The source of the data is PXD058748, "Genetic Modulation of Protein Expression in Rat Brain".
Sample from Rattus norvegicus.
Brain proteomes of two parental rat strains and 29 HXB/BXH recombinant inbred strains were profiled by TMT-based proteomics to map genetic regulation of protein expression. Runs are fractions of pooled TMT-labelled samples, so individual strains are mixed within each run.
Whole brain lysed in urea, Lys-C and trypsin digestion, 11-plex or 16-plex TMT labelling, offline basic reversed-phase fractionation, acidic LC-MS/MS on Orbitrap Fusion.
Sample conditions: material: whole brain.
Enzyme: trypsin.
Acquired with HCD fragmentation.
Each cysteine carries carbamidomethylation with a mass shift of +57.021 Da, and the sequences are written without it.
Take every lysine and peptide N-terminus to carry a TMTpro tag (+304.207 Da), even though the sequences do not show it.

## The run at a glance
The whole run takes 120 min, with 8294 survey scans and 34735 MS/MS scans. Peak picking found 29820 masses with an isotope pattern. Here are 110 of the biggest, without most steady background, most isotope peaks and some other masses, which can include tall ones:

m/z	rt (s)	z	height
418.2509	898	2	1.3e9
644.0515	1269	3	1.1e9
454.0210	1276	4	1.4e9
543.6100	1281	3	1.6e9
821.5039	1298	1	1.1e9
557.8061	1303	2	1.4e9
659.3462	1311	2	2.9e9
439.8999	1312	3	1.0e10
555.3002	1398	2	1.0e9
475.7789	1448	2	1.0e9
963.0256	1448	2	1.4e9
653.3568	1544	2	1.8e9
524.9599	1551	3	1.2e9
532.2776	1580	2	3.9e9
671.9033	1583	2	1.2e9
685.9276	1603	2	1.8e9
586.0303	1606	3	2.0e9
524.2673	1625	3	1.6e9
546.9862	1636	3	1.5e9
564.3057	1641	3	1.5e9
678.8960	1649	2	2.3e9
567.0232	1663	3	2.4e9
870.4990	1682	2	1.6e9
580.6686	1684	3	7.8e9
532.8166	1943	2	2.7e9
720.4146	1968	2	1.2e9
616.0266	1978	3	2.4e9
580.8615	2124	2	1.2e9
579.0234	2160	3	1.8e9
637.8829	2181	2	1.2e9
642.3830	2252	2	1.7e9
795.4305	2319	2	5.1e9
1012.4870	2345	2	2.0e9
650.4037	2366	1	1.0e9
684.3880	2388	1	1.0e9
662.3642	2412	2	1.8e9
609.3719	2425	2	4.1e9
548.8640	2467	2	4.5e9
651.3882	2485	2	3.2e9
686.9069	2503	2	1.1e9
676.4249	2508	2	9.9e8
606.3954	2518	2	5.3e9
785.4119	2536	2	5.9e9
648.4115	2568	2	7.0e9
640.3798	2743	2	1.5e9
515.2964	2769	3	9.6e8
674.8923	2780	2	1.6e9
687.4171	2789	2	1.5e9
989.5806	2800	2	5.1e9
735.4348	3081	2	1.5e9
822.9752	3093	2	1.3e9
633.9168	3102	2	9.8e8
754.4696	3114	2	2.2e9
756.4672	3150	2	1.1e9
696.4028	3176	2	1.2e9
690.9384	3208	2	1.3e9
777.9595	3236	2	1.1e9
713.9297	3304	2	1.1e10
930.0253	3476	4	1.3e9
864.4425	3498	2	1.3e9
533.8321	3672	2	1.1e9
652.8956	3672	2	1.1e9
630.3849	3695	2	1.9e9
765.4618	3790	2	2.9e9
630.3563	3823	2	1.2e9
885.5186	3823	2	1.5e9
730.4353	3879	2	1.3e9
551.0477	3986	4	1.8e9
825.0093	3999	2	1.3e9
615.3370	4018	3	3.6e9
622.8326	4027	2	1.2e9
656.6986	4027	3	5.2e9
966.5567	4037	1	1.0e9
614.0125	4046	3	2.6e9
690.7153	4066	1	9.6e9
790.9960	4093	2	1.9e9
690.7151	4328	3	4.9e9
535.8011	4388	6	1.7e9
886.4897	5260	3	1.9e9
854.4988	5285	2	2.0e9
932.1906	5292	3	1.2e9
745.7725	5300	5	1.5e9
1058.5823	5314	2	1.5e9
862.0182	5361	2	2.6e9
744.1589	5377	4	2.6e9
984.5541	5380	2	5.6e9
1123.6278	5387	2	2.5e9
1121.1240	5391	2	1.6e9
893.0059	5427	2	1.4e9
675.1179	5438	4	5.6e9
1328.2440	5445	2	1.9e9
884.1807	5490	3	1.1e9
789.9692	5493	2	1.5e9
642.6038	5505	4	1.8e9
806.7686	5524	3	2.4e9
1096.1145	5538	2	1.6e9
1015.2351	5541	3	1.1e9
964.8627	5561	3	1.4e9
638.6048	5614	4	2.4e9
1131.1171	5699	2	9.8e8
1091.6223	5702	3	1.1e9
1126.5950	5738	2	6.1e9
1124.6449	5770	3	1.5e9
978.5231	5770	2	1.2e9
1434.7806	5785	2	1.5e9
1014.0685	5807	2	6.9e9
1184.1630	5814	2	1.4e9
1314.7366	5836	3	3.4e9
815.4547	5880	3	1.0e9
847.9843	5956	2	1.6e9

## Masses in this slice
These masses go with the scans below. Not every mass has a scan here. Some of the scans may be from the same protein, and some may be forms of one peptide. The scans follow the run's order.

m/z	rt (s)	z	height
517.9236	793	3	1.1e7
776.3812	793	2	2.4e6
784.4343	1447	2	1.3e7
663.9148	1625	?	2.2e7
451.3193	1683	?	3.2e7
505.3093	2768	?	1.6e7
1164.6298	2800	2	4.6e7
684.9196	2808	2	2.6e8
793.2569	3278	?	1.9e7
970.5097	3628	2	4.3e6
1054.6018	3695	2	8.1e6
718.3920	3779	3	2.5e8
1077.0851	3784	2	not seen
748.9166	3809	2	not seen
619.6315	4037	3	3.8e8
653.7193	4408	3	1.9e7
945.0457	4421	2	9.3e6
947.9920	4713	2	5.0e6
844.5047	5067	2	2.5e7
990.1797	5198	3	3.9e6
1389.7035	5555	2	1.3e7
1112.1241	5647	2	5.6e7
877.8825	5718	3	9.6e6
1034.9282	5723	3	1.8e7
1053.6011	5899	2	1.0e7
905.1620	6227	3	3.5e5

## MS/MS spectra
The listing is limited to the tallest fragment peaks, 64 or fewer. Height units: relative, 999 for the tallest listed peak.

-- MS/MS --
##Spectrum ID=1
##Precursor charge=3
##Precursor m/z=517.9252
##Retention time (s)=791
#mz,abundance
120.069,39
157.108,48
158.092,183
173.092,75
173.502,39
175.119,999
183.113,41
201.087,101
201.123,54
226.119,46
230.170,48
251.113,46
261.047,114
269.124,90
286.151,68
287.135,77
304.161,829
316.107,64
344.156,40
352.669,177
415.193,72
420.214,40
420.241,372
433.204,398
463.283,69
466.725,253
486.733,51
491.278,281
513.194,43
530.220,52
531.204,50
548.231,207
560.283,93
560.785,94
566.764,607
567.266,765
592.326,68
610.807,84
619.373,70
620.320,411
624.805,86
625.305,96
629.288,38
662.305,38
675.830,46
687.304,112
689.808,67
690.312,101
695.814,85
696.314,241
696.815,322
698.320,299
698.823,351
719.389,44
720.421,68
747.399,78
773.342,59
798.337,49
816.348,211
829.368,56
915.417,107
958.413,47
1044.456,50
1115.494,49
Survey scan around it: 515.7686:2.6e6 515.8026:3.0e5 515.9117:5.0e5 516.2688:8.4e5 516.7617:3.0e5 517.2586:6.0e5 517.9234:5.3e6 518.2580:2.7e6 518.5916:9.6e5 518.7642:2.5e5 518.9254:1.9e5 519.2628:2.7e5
Proposed peptide: DAEVERDEER
Match confidence: 99%
Protein: Myosin heavy chain 14 (Myh14, A0A8I6A9A3)
Identified fragments:
157.108	y1-H2O
158.092	y1-NH3
173.092	int(AE-CO)
175.119	y1
201.087	int(AE)
286.151	y2-H2O
287.135	y2-NH3
304.161	y2
344.156	y5-NH3++
352.669	y5++
415.193	y3-H2O
420.241	b1
433.204	y3
463.283	a2
466.725	y7++
491.278	b2
530.220	y4-H2O
531.204	y4-NH3
548.231	y4
560.283	b7++
560.785	b7++ 13C
566.764	y9++
567.266	y9++ 13C
592.326	a3
620.320	b3
624.805	b8++
625.305	b8++ 13C
687.304	y5-NH3
719.389	b4
816.348	y6-NH3
915.417	y7-NH3
1044.456	y8-NH3
1115.494	y9-NH3

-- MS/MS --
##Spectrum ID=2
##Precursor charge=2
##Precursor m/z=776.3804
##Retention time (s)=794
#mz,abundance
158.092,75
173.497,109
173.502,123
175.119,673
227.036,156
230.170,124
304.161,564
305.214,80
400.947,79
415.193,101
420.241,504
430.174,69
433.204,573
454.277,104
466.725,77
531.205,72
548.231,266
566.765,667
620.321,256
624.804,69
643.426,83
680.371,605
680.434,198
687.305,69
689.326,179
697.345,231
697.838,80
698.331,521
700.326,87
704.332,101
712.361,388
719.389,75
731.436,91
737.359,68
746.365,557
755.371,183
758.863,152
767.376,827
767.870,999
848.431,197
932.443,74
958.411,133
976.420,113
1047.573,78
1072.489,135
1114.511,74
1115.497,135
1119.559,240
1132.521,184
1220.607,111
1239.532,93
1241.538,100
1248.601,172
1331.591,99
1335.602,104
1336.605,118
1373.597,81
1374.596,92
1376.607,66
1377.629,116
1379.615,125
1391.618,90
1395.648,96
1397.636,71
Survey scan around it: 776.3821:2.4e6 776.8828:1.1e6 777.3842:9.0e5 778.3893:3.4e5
Same neutral mass as scan 1, in a different charge state and at about the same time. Shared peaks include that scan's b4, b8++, y1, y2, y3, y4, y7++ and y9++.
Proposed peptide: DAEVERDEER
Match confidence: 99%
Protein: Myosin heavy chain 14 (Myh14, A0A8I6A9A3)
Identified fragments:
158.092	y1-NH3
175.119	y1
304.161	y2
305.214	tag ion
415.193	y3-H2O
420.241	b1
433.204	y3
466.725	y7++
531.205	y4-NH3
548.231	y4
566.765	y9++
620.321	b3
624.804	b8++
687.305	y5-NH3
689.326	b9++
704.332	y5
719.389	b4
767.376	precursor-H2O++
767.870	precursor-NH3++
848.431	b5
932.443	y7
1114.511	y9-H2O
1115.497	y9-NH3
1119.559	b7
1132.521	y9
1220.607	a8
1248.601	b8

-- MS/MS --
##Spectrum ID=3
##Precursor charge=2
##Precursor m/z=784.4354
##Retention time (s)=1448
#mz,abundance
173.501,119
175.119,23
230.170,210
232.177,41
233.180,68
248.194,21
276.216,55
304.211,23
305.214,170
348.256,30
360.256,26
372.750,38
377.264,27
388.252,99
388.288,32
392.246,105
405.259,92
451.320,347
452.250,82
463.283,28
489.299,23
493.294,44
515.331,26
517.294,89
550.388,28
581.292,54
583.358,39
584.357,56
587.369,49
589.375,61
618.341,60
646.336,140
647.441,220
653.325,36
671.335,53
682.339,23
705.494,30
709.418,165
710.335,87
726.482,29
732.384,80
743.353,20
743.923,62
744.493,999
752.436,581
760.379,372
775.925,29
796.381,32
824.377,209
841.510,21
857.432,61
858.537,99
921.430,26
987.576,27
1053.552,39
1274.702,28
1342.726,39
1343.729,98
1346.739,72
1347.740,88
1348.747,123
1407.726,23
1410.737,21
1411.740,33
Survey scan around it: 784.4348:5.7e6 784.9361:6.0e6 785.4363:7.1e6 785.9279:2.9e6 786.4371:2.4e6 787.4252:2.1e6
Proposed peptide: M(+15.99)EENPPVK
Match confidence: 99%
Protein: Versican core protein (Fragments) (Vcan, Q9ERB4)
Identified fragments:
305.214	tag ion
372.750	y4++
451.320	y1
452.250	b1
517.294	b2-CH4SO
550.388	y2
581.292	b2
646.336	b3-CH4SO
647.441	y3
682.339	a3
710.335	b3
726.482	y4-H2O
744.493	y4
752.436	precursor-CH4SO++
760.379	b4-CH4SO
775.925	precursor-NH3++
796.381	a4
824.377	b4
841.510	y5-NH3
857.432	b5-CH4SO
858.537	y5
921.430	b5
987.576	y6
1053.552	b7-CH4SO

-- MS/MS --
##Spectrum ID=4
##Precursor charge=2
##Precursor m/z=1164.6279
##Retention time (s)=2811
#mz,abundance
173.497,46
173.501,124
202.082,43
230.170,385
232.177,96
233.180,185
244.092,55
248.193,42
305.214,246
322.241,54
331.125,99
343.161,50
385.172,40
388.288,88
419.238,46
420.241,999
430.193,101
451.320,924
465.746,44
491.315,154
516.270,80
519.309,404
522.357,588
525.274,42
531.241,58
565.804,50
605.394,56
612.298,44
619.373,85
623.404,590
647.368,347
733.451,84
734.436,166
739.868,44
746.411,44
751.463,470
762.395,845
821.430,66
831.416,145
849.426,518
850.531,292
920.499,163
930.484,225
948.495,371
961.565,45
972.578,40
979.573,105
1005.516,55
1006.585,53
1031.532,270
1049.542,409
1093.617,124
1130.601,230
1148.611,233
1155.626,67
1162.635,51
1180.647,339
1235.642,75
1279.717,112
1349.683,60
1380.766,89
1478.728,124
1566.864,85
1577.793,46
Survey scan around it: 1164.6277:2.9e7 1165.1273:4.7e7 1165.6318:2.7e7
Proposed peptide: DVQDSVTVSNEVQTAK
Match confidence: 99%
Protein: F-actin-capping protein subunit alpha-1 (Capza1, B2GUZ5)
Identified fragments:
202.082	int(SN)
244.092	int(QD)
305.214	tag ion
331.125	int(QDS)
343.161	int(VQD)
420.241	b1
430.193	int(VQDS)
451.320	y1
491.315	a2
519.309	b2
522.357	y2
605.394	y3-H2O
619.373	a3
623.404	y3
647.368	b3
733.451	y4-H2O
734.436	y4-NH3
751.463	y4
762.395	b4
821.430	a5
831.416	b5-H2O
849.426	b5
850.531	y5
920.499	a6
930.484	b6-H2O
948.495	b6
961.565	y6-H2O
979.573	y6
1031.532	b7-H2O
1049.542	b7
1093.617	y7
1130.601	b8-H2O
1148.611	b8
1155.626	precursor-H2O++
1162.635	y8-H2O
1180.647	y8
1235.642	b9
1279.717	y9
1349.683	b10
1380.766	y10
1478.728	b11
1566.864	y12
1577.793	b12

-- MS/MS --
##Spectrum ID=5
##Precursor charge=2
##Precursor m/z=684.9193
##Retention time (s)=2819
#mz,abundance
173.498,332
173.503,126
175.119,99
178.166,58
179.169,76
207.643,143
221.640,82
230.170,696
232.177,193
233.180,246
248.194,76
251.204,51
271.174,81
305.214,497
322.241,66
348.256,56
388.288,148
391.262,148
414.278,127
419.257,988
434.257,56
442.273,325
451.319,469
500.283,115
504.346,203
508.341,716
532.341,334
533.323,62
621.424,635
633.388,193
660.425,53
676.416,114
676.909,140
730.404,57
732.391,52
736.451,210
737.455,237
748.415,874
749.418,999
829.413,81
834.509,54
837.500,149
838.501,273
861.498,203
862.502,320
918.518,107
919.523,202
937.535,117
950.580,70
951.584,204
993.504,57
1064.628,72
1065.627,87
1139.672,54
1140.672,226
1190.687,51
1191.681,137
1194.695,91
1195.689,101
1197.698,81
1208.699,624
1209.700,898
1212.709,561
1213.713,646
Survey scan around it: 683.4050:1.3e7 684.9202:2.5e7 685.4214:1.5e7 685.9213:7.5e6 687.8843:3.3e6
Proposed peptide: NLTDLGK
Match confidence: 99%
Protein: Synaptosomal-associated protein 25 (Snap25, P60881)
Identified fragments:
305.214	tag ion
391.262	a1
419.257	b1
451.319	y1
504.346	a2
508.341	y2
532.341	b2
621.424	y3
633.388	b3
730.404	b4-H2O
736.451	y4
748.415	b4
837.500	y5
861.498	b5
918.518	b6
950.580	y6

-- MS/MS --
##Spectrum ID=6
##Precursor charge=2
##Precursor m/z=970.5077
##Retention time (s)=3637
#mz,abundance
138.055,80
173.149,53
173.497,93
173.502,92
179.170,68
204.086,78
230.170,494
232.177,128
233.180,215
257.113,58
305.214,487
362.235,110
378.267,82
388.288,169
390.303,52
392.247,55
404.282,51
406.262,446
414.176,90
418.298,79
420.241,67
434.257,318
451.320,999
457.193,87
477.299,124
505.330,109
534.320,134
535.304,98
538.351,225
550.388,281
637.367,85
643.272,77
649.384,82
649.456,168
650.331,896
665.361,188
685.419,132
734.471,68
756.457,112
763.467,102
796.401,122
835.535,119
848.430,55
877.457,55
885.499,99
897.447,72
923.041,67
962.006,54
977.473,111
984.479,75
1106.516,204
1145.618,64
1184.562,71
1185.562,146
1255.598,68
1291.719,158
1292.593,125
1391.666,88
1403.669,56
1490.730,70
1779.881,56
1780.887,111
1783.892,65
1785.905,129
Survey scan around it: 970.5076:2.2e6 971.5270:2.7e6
Proposed peptide: TAGMMTSAEAFSK
Match confidence: 99%
Protein: Syntaxin binding protein 5L (Stxbp5l, D3ZU84)
Identified fragments:
305.214	tag ion
378.267	a1
406.262	b1
451.320	y1
477.299	b2
534.320	b3
538.351	y2
637.367	a4
665.361	b4
685.419	y3
756.457	y4
796.401	b5
885.499	y5
897.447	b6
984.479	b7
1184.562	b9
1255.598	b10
Probably mixed in: ETDPTEEWVVK (2+, m/z 971.02): b2 535.304, y2 550.388, y3 649.456, b3 650.331, y4 835.535, b5 848.430, b6 977.473, b7 1106.516, y8 1291.719, b8 1292.593, b9 1391.666, b10 1490.730

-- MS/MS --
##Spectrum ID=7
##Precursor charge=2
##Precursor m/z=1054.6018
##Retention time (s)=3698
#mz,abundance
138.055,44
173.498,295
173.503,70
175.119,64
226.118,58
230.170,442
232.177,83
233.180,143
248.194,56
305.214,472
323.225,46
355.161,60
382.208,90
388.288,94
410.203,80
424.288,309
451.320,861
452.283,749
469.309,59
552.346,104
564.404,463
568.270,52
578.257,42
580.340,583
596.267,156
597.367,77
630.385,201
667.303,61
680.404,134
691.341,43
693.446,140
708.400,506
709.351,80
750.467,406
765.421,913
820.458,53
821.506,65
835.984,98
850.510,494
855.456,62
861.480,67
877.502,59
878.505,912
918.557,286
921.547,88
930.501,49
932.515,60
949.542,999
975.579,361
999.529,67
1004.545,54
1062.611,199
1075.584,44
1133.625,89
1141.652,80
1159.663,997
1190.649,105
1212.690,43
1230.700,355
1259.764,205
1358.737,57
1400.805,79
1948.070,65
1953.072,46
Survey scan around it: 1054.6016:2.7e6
Proposed peptide: FQQGIAPSGPAGELK
Match confidence: 99%
Protein: Nucleobindin-2 (Nucb2, Q9JI85)
Identified fragments:
226.118	int(GPA)
305.214	tag ion
355.161	int(PAGE)
410.203	int(PSGPA)
424.288	a1
451.320	y1
452.283	b1
552.346	a2
564.404	y2
580.340	b2
680.404	a3
693.446	y3
708.400	b3
750.467	y4
765.421	b4
820.458	y14-NH3++
821.506	y5
850.510	a5
861.480	b5-NH3
878.505	b5
918.557	y6
921.547	a6
932.515	b6-NH3
949.542	b6
975.579	y7
1062.611	y8
1133.625	b8
1141.652	y9-H2O
1159.663	y9
1190.649	b9
1212.690	y10-H2O
1230.700	y10
1358.737	b11
1400.805	y12

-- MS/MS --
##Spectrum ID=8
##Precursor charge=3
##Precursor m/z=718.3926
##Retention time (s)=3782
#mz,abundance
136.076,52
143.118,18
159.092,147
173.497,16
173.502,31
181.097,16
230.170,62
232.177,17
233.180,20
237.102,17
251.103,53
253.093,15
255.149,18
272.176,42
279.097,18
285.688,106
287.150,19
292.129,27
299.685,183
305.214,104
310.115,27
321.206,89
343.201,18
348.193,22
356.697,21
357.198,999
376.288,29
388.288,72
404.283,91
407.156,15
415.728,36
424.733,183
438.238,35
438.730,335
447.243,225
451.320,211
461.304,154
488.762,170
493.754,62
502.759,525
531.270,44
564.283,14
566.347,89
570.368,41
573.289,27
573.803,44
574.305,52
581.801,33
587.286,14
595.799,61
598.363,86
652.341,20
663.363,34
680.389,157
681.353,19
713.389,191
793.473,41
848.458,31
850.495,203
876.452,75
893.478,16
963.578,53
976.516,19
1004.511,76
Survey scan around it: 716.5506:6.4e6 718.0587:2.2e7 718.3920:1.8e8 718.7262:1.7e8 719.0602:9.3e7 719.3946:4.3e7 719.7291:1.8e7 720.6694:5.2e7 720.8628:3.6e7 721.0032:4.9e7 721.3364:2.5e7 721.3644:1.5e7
Proposed peptide: VGHDYQWIGLNDK
Match confidence: 99%
Protein: Versican core protein (Fragments) (Vcan, Q9ERB4)
Identified fragments:
136.076	imm Y
159.092	imm W
251.103	int(DY-CO)
253.093	int(HD)
279.097	int(DY)
292.129	int(YQ)
299.685	b3++
305.214	tag ion
310.115	int(GHD)
348.193	b4-H2O++
357.198	b4++
376.288	a1
404.283	b1
407.156	int(DYQ)
438.730	b5++
451.320	y1
461.304	b2
493.754	b6-H2O++
502.759	b6++
566.347	y2
570.368	a3
587.286	b7-NH3++
595.799	b7++
598.363	b3
652.341	b8++
663.363	y3-NH3
680.389	y3
713.389	b4
793.473	y4
848.458	a5
850.495	y5
876.452	b5
963.578	y6
976.516	a6
1004.511	b6

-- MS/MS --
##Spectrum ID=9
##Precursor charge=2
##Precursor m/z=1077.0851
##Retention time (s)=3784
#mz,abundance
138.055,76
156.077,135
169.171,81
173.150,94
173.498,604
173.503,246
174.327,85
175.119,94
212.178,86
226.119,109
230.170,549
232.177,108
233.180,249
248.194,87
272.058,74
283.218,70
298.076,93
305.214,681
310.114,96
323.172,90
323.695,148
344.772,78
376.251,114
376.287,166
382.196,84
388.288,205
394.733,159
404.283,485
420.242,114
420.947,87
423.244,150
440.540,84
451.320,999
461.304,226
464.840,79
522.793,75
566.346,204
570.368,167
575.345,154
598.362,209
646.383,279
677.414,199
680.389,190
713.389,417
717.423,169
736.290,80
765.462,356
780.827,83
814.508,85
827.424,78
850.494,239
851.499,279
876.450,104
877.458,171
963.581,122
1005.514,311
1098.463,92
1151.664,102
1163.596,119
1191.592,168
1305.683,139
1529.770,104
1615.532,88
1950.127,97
Same neutral mass as scan 8, in a different charge state and at about the same time. The peaks in common include that scan's b3, b4, b5, y1, y2, y3, y5 and y6.
Proposed peptide: VGHDYQWIGLNDK
Match confidence: 99%
Protein: Versican core protein (Fragments) (Vcan, Q9ERB4)
Identified fragments:
305.214	tag ion
310.114	int(GHD)
376.287	a1
404.283	b1
451.320	y1
461.304	b2
566.346	y2
570.368	a3
598.362	b3
680.389	y3
713.389	b4
850.494	y5
876.450	b5
963.581	y6

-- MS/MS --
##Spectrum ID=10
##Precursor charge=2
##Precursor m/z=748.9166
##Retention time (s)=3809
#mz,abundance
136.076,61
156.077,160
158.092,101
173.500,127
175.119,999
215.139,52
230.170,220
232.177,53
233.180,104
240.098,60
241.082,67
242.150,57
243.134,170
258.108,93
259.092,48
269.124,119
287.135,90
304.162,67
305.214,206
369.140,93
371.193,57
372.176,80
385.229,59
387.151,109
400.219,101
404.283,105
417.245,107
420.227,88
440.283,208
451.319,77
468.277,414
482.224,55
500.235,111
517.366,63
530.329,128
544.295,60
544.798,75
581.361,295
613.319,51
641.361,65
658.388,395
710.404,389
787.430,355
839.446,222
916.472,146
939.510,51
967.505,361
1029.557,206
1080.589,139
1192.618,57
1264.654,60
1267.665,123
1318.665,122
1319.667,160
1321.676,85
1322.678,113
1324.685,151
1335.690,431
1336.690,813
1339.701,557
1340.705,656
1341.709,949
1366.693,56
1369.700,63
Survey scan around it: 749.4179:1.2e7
Proposed peptide: YIEEQLLER
Match confidence: 99%
Protein: ADP-ribosylation factor-like protein 2-binding protein (Arl2bp, Q4V8C5)
Identified fragments:
136.076	imm Y
158.092	y1-NH3
175.119	y1
215.139	int(IE-CO)
240.098	int(EQ-H2O)
241.082	int(EE-H2O)
242.150	int(QL)
243.134	int(IE)
258.108	int(EQ)
259.092	int(EE)
287.135	y2-NH3
304.162	y2
305.214	tag ion
369.140	int(EEQ-H2O)
371.193	int(EQL)
372.176	int(IEE)
387.151	int(EEQ)
400.219	y3-NH3
417.245	y3
440.283	a1
468.277	b1
500.235	int(IEEQ)
530.329	y4
581.361	b2
641.361	y5-NH3
658.388	y5
710.404	b3
787.430	y6
839.446	b4
916.472	y7
939.510	a5
967.505	b5
1029.557	y8
1080.589	b6

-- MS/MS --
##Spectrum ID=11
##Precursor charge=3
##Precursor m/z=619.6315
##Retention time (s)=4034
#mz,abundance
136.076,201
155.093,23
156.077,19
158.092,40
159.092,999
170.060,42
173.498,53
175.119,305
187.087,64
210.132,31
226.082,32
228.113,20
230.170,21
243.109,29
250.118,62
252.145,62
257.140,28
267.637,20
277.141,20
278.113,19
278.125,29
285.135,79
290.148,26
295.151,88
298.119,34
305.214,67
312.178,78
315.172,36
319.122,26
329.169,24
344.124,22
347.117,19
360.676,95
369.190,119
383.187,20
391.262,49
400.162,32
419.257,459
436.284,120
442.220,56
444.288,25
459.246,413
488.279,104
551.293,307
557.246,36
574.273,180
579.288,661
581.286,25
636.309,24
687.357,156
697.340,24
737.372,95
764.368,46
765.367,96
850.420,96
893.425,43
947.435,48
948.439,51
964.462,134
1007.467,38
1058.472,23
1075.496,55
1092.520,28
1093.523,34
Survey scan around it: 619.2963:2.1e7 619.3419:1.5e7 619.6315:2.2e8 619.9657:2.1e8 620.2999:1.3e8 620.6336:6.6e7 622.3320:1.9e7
Proposed peptide: NCWQNYLDFHR
Match confidence: 99%
Protein: Cytochrome c oxidase subunit 6B1 (Cox6b1, A6JA04)
Identified fragments:
136.076	imm Y
158.092	y1-NH3
159.092	imm W
175.119	y1
243.109	int(QN)
250.118	int(NY-CO)
257.140	int(FH-CO)
278.113	int(NY)
285.135	int(FH)
295.151	y2-NH3
305.214	tag ion
312.178	y2
319.122	int(CW-CO)
347.117	int(CW)
391.262	a1
400.162	int(DFH)
419.257	b1
442.220	y3-NH3
459.246	y3
551.293	a2
557.246	y4-NH3
574.273	y4
579.288	b2
687.357	y5
737.372	a3
765.367	b3
850.420	y6
893.425	b4
947.435	y7-NH3
948.439	y7-NH3 13C
964.462	y7
1007.467	b5
1075.496	y8-NH3
1092.520	y8
1093.523	y8 13C

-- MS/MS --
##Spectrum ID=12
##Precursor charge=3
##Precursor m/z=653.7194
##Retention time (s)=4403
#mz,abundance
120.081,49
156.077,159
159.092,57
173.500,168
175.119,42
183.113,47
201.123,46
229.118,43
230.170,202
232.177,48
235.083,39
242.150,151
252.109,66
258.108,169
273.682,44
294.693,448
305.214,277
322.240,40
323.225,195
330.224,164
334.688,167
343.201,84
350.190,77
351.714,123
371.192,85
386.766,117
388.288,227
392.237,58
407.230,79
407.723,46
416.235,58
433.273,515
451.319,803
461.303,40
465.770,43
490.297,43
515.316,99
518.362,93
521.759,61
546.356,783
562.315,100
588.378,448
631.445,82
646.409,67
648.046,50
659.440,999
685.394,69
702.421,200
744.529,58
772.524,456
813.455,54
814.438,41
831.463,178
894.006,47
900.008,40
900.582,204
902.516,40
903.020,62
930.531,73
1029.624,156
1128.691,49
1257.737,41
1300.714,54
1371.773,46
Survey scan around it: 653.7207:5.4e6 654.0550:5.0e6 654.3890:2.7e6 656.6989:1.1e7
Proposed peptide: QLLLQEVENHK
Match confidence: 99%
Protein: Vesicle transport protein SEC20 (Bnip1, Q8VHI8)
Identified fragments:
201.123	int(EV-CO)
229.118	int(EV)
242.150	int(LQ)
252.109	int(NH)
258.108	int(QE)
294.693	y2++
305.214	tag ion
343.201	y3-NH3++
351.714	y3++
371.192	int(LQE)
407.230	y4-H2O++
407.723	y4-NH3++
416.235	y4++
433.273	b1
451.319	y1
465.770	y5++
518.362	a2
546.356	b2
588.378	y2
631.445	a3
648.046	precursor-NH3+++
659.440	b3
685.394	y3-NH3
702.421	y3
744.529	a4
772.524	b4
813.455	y4-H2O
814.438	y4-NH3
831.463	y4
900.582	b5
930.531	y5
1029.624	b6
1128.691	b7
1257.737	b8
1300.714	y8
1371.773	b9

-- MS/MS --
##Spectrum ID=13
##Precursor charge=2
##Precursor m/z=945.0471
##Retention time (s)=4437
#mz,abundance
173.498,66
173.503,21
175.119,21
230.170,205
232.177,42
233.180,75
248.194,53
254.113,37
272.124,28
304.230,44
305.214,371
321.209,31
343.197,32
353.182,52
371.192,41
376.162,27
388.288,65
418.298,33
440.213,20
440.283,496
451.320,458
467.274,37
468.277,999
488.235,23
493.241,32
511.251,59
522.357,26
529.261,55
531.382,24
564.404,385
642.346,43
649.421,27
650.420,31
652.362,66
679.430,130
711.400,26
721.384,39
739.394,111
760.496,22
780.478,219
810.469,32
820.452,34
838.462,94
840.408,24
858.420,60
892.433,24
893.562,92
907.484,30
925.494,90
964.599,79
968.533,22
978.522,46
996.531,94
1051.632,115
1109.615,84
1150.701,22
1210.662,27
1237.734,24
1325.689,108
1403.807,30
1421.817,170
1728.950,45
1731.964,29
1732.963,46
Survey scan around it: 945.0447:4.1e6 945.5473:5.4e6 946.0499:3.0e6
Proposed peptide: YPSSVSAITDIK
Match confidence: 99%
Protein: Armadillo repeat-containing protein 8 (Armc8, F1M943)
Identified fragments:
254.113	int(PSS-H2O)
272.124	int(PSS)
305.214	tag ion
371.192	int(PSSV)
440.283	a1
451.320	y1
468.277	b1
529.261	int(PSSVSA)
564.404	y2
652.362	b3
679.430	y3
711.400	a4
721.384	b4-H2O
739.394	b4
780.478	y4
810.469	a5
820.452	b5-H2O
838.462	b5
893.562	y5
907.484	b6-H2O
925.494	b6
964.599	y6
968.533	a7
978.522	b7-H2O
996.531	b7
1051.632	y7
1109.615	b8
1150.701	y8
1210.662	b9
1237.734	y9
1325.689	b10
1403.807	y11-H2O
1421.817	y11

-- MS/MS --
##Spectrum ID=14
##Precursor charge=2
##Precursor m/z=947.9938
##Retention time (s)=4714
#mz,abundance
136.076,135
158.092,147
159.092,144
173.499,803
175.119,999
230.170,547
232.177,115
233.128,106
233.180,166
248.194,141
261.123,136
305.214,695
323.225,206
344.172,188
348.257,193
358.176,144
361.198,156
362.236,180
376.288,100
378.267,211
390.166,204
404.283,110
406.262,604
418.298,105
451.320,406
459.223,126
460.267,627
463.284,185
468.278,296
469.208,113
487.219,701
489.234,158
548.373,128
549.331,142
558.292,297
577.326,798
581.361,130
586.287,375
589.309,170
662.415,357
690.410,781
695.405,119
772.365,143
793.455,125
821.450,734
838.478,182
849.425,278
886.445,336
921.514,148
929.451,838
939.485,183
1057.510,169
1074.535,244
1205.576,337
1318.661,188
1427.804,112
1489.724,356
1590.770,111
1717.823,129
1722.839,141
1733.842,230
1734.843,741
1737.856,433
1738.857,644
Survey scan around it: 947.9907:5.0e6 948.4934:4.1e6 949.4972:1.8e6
Proposed peptide: TGNLMQPPYEVWR
Match confidence: 99%
Protein: Syntaxin binding protein 5L (Stxbp5l, D3ZU84)
Identified fragments:
136.076	imm Y
158.092	y1-NH3
159.092	imm W
175.119	y1
233.128	int(PY-CO)
261.123	int(PY)
305.214	tag ion
344.172	y2-NH3
358.176	int(PPY)
361.198	y2
378.267	a1
390.166	int(PYE)
406.262	b1
460.267	y3
463.284	b2
487.219	int(PPYE)
489.234	int(PYEV)
549.331	a3
577.326	b3
586.287	int(PPYEV)
589.309	y4
662.415	a4
690.410	b4
772.365	int(PPYEVW)
793.455	a5
821.450	b5
849.425	y6
929.451	y7-NH3
939.485	precursor-NH3++
1057.510	y8-NH3
1074.535	y8
1205.576	y9
1318.661	y10
1489.724	y12

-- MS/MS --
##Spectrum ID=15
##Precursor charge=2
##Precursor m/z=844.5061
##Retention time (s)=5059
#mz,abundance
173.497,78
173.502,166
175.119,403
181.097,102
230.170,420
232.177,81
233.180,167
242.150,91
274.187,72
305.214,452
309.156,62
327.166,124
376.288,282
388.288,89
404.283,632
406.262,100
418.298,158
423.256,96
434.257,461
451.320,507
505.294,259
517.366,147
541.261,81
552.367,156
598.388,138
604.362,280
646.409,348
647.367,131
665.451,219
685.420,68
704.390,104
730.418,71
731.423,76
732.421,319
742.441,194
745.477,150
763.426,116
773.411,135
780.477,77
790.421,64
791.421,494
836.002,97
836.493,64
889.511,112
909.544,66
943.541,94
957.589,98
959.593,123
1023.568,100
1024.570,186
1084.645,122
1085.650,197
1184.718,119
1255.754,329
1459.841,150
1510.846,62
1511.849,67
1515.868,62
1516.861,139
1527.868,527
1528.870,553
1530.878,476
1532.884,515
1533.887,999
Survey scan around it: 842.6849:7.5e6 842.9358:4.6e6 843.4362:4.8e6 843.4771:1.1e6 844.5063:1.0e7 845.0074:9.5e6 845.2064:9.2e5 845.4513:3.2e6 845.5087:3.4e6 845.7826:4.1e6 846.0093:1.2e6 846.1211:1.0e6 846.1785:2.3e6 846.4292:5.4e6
Proposed peptide: VIEVYDLTK
Match confidence: 99%
Protein: Phagosome assembly factor 1 (Phaf1, O08654)
Identified fragments:
305.214	tag ion
376.288	a1
404.283	b1
451.320	y1
517.366	b2
552.367	y2
646.409	b3
665.451	y3
745.477	b4
780.477	y4
836.002	precursor-NH3++
943.541	y5
1023.568	b6
Probably mixed in: LGGDGSPTQVDVSQFGSFK (3+, m/z 845.45): y2 598.388, b4 647.367, y3 685.420, b5 704.390, y4 742.441, b6 791.421, y5 889.511

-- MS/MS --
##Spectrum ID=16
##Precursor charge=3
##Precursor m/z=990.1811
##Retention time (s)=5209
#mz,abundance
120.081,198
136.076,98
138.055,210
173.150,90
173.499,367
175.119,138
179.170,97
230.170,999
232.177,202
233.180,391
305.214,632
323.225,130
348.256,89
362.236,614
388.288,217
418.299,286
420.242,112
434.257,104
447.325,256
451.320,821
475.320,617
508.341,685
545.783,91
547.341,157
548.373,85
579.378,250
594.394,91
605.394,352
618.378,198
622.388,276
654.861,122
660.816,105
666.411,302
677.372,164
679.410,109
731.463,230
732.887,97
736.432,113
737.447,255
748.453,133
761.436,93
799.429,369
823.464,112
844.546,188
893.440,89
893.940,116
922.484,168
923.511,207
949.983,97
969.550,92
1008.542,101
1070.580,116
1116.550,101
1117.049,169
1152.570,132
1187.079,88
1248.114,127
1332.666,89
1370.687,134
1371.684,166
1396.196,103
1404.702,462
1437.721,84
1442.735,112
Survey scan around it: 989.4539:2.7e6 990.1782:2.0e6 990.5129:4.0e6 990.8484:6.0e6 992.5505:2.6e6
Proposed peptide: GLFGGSGQTFDREELFGEASAGK
Match confidence: 99%
Protein: Syntaxin binding protein 5L (Stxbp5l, D3ZU84)
Identified fragments:
120.081	imm F
305.214	tag ion
362.236	b1
447.325	a2
451.320	y1
475.320	b2
508.341	y2
579.378	y3
594.394	a3
622.388	b3
666.411	y4
679.410	b4
736.432	b5
737.447	y5
799.429	y12++
823.464	b6
893.440	b14++
893.940	b14++ 13C
923.511	y7
949.983	b15++
1008.542	b8
1070.580	y8
1116.550	b18++
1117.049	y18++
1187.079	b20-NH3++
1371.684	b11

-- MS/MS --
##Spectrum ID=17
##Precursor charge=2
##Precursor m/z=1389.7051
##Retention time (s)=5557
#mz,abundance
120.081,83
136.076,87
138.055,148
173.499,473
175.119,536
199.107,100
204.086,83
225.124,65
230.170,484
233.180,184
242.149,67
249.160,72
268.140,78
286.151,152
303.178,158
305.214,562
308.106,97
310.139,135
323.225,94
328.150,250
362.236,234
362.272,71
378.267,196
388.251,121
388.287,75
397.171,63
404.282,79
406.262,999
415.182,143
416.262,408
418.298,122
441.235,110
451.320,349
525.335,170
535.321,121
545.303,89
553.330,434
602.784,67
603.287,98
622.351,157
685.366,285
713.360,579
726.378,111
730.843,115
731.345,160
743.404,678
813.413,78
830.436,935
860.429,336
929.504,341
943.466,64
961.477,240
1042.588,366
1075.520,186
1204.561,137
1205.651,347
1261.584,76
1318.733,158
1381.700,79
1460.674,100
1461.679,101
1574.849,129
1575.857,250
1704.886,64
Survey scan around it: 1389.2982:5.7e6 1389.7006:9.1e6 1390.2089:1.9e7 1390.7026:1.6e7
Proposed peptide: TFCFTNEGQALYLVSPTEIQR
Match confidence: 99%
Protein: Syntaxin binding protein 5L (Stxbp5l, D3ZU84)
Identified fragments:
120.081	imm F
136.076	imm Y
175.119	y1
199.107	int(PT)
242.149	int(IQ)
286.151	y2-NH3
303.178	y2
305.214	tag ion
308.106	int(FC)
310.139	int(PTE-H2O)
328.150	int(PTE)
378.267	a1
406.262	b1
415.182	int(SPTE)
416.262	y3
441.235	int(PTEI)
525.335	a2
535.321	b2-H2O
545.303	y4
553.330	b2
685.366	a3
713.360	b3
726.378	y6-NH3
743.404	y6
813.413	y7-NH3
830.436	y7
860.429	b4
929.504	y8
943.466	b5-H2O
961.477	b5
1042.588	y9
1075.520	b6
1204.561	b7
1205.651	y10
1261.584	b8
1318.733	y11
1460.674	b10
1461.679	b10 13C
1574.849	y14

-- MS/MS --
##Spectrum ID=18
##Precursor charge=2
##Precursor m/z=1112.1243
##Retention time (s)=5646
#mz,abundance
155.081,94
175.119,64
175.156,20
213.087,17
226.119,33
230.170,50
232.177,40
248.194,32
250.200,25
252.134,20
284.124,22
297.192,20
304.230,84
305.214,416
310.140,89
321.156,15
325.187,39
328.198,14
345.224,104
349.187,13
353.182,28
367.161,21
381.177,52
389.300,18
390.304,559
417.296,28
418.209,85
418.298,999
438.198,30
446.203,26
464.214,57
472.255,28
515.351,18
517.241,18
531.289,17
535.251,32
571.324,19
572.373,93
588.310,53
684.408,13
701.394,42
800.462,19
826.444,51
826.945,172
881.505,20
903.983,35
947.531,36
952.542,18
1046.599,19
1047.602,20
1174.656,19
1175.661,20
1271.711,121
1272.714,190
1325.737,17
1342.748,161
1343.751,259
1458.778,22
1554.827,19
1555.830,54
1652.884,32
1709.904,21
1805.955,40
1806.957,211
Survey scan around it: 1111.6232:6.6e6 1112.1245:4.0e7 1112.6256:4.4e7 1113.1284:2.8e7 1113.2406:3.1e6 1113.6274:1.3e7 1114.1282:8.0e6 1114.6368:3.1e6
Proposed peptide: LPGPPDAPGAVFVLGGEGLR
Match confidence: 99%
Protein: Chronophin (Pdxp, Q8VD52)
Identified fragments:
155.081	int(PG)
175.119	y1
213.087	int(PD)
226.119	int(APG)
252.134	int(PGP)
284.124	int(PDA)
305.214	tag ion
310.140	int(PPD)
325.187	int(PGAV)
328.198	y3-NH3
345.224	y3
349.187	int(PGPP)
367.161	int(GPPD)
381.177	int(PPDA)
390.304	a1
418.298	b1
438.198	int(PDAPG)
464.214	int(PGPPD)
472.255	int(PGAVF)
515.351	b2
531.289	y5
535.251	int(PGPPDA)
571.324	int(PGAVFV)
572.373	b3
588.310	y6
701.394	y7
800.462	y8
826.444	y17++
881.505	b6
947.531	y9
952.542	b7
1046.599	y10
1047.602	y10 13C
1174.656	y12
1175.661	y12 13C
1271.711	y13
1342.748	y14
1343.751	y14 13C
1554.827	y16
1805.955	y19

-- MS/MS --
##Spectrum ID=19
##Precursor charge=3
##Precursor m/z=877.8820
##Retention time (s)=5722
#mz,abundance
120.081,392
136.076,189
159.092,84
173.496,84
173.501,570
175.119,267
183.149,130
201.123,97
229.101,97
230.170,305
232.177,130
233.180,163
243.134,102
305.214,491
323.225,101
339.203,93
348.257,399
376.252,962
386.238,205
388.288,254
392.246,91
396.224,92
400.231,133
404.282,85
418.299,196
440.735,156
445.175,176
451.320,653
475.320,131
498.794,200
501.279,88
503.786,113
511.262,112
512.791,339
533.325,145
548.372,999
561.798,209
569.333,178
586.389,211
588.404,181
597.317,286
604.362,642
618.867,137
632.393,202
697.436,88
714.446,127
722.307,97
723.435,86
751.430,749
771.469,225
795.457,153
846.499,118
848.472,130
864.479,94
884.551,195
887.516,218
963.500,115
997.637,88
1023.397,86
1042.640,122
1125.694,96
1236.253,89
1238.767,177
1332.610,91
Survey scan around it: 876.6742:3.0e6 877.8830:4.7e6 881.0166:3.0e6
Proposed peptide: APLQGILQLGQDLKPK
Match confidence: 99%
Protein: Huntingtin-interacting protein 1-related protein (Hip1r, Q99PW9)
Identified fragments:
305.214	tag ion
339.203	int(PLQ)
348.257	a1
376.252	b1
396.224	int(PLQG)
451.320	y1
548.372	y2
586.389	b3
697.436	y7++
714.446	b4
771.469	b5
884.551	b6
997.637	b7
1042.640	b14++
1125.694	b8

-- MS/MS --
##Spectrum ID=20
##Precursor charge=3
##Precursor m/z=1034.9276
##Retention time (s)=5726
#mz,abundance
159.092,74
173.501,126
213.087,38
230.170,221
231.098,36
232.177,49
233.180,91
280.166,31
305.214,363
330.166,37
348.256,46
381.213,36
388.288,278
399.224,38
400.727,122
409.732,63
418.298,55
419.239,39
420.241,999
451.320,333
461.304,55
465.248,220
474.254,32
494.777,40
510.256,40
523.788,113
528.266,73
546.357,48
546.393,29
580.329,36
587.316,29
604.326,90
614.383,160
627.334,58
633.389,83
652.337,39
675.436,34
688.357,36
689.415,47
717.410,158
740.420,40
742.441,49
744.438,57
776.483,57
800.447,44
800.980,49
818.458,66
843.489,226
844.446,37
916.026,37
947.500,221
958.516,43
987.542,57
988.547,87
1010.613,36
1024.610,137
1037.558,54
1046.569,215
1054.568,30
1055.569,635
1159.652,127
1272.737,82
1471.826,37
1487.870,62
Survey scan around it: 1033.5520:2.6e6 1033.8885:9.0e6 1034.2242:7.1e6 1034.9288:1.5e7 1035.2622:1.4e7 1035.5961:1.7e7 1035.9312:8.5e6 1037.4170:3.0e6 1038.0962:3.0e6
Proposed peptide: DPSLTEVLLTELKPDTQYK
Match confidence: 99%
Protein: protein-tyrosine-phosphatase (Ptprj, A0A0G2JXZ9)
Identified fragments:
213.087	int(PD)
231.098	int(TE)
305.214	tag ion
330.166	int(TEV)
399.224	int(PSLT)
420.241	b1
451.320	y1
528.266	int(PSLTE)
546.393	int(LK)
604.326	b3
614.383	y2
627.334	int(PSLTEV)
675.436	int(ELK)
689.415	a4
717.410	b4
742.441	y3
744.438	y7++
776.483	int(TELK)
800.447	b5-H2O
800.980	y8++
818.458	b5
843.489	y4
916.026	y10++
947.500	b6
958.516	y5
1024.610	b13++
1037.558	y6-H2O
1046.569	b7
1055.569	y6
1159.652	b8
1272.737	b9
1487.870	y7

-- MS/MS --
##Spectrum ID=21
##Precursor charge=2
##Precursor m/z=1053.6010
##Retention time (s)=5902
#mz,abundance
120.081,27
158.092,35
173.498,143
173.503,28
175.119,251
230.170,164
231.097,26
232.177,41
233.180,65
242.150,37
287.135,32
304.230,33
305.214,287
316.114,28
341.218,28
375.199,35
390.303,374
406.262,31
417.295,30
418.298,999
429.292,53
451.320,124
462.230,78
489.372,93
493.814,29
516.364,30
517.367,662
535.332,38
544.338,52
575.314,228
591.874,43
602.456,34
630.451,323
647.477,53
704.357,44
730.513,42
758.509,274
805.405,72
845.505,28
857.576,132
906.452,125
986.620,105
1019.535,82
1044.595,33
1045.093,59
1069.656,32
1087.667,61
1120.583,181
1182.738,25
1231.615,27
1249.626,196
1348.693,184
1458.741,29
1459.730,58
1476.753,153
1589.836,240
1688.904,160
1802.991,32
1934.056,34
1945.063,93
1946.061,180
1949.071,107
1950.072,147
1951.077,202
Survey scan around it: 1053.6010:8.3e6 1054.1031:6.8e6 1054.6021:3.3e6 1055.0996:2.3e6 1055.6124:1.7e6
Proposed peptide: LVLQVETLTTELSAER
Match confidence: 99%
Protein: Myosin heavy chain 14 (Myh14, A0A8I6A9A3)
Identified fragments:
158.092	y1-NH3
175.119	y1
231.097	int(ET)
242.150	int(LQ)
287.135	y2-NH3
305.214	tag ion
341.218	int(VLQ)
375.199	y3
390.303	a1
418.298	b1
462.230	y4
489.372	a2
517.367	b2
575.314	y5
602.456	a3
630.451	b3
704.357	y6
730.513	a4
758.509	b4
805.405	y7
857.576	b5
906.452	y8
986.620	b6
1019.535	y9
1044.595	precursor-H2O++
1045.093	precursor-NH3++
1069.656	b7-H2O
1087.667	b7
1120.583	y10
1182.738	b8-H2O
1231.615	y11-H2O
1249.626	y11
1348.693	y12
1458.741	y13-H2O
1459.730	y13-NH3
1476.753	y13
1589.836	y14
1688.904	y15

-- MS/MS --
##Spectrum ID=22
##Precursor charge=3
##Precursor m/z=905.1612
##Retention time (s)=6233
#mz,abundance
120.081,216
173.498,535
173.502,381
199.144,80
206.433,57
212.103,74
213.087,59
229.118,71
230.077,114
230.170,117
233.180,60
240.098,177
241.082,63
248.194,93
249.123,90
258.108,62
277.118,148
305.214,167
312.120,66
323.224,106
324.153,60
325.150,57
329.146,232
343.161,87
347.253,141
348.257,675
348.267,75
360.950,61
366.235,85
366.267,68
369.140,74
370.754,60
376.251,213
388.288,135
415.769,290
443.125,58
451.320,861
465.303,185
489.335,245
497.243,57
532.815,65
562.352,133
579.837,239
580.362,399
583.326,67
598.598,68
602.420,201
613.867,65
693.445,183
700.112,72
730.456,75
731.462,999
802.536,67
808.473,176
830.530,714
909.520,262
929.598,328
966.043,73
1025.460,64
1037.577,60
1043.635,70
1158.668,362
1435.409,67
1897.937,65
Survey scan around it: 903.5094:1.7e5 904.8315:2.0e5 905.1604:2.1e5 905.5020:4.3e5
Proposed peptide: ALLEVVNDLFEEQTDLEK
Match confidence: 99%
Protein: Dual 3',5'-cyclic-AMP and -GMP phosphodiesterase 11A (Pde11a, Q8VID6)
Identified fragments:
120.081	imm F
199.144	int(VV)
229.118	int(EV)
230.077	int(ND)
240.098	int(EQ-H2O)
249.123	int(FE-CO)
258.108	int(EQ)
277.118	int(FE)
305.214	tag ion
329.146	int(VND)
343.161	int(NDL)
348.257	a1
376.251	b1
451.320	y1
489.335	b2
562.352	y2-H2O
580.362	y2
602.420	b3
693.445	y3
731.462	b4
802.536	a5
808.473	y4
830.530	b5
909.520	y5
929.598	b6
1037.577	y6
1043.635	b7
1158.668	b8

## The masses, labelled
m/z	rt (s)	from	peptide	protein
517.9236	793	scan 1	DAEVERDEER	Myh14
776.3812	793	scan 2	DAEVERDEER	Myh14
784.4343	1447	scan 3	M(+15.99)EENPPVK	Vcan
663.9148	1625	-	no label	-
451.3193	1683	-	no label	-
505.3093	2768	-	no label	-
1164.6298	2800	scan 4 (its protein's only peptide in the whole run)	DVQDSVTVSNEVQTAK	Capza1 (rests on one peptide)
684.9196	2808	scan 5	NLTDLGK	Snap25
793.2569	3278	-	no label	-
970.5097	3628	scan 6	TAGMMTSAEAFSK	Stxbp5l
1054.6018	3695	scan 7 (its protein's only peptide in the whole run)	FQQGIAPSGPAGELK	Nucb2 (rests on one peptide)
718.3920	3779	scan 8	VGHDYQWIGLNDK	Vcan
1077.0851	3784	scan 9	VGHDYQWIGLNDK	Vcan
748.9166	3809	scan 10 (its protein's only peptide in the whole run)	YIEEQLLER	Arl2bp (rests on one peptide)
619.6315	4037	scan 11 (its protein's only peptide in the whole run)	NCWQNYLDFHR	Cox6b1 (rests on one peptide)
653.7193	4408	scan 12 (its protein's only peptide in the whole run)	QLLLQEVENHK	Bnip1 (rests on one peptide)
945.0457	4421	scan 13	YPSSVSAITDIK	Armc8
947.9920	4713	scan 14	TGNLMQPPYEVWR	Stxbp5l
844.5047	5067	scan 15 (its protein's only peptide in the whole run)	VIEVYDLTK	Phaf1 (rests on one peptide)
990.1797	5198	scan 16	GLFGGSGQTFDREELFGEASAGK	Stxbp5l
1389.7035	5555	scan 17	TFCFTNEGQALYLVSPTEIQR	Stxbp5l
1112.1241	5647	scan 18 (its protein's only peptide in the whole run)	LPGPPDAPGAVFVLGGEGLR	Pdxp (rests on one peptide)
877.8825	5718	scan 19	APLQGILQLGQDLKPK	Hip1r
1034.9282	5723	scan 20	DPSLTEVLLTELKPDTQYK	Ptprj
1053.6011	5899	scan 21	LVLQVETLTTELSAER	Myh14
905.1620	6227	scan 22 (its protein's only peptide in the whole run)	ALLEVVNDLFEEQTDLEK	Pde11a (rests on one peptide)

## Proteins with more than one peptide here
- Scans 1, 2 and 21: 2 peptides of Myosin heavy chain 14 (Myh14, A0A8I6A9A3). These scans cover residues 1662-1671 and 1824-1839 of its 2041 residues.
- Scans 3, 8 and 9: 2 peptides of Versican core protein (Fragments) (Vcan, Q9ERB4). These scans cover residues 26-33 and 2561-2573 of its 2738 residues.
- Scans 6, 14, 16 and 17: 4 peptides of Syntaxin binding protein 5L (Stxbp5l, D3ZU84). These scans cover residues 904-916, 1029-1049, 1084-1106 and 1156-1168 of its 1185 residues.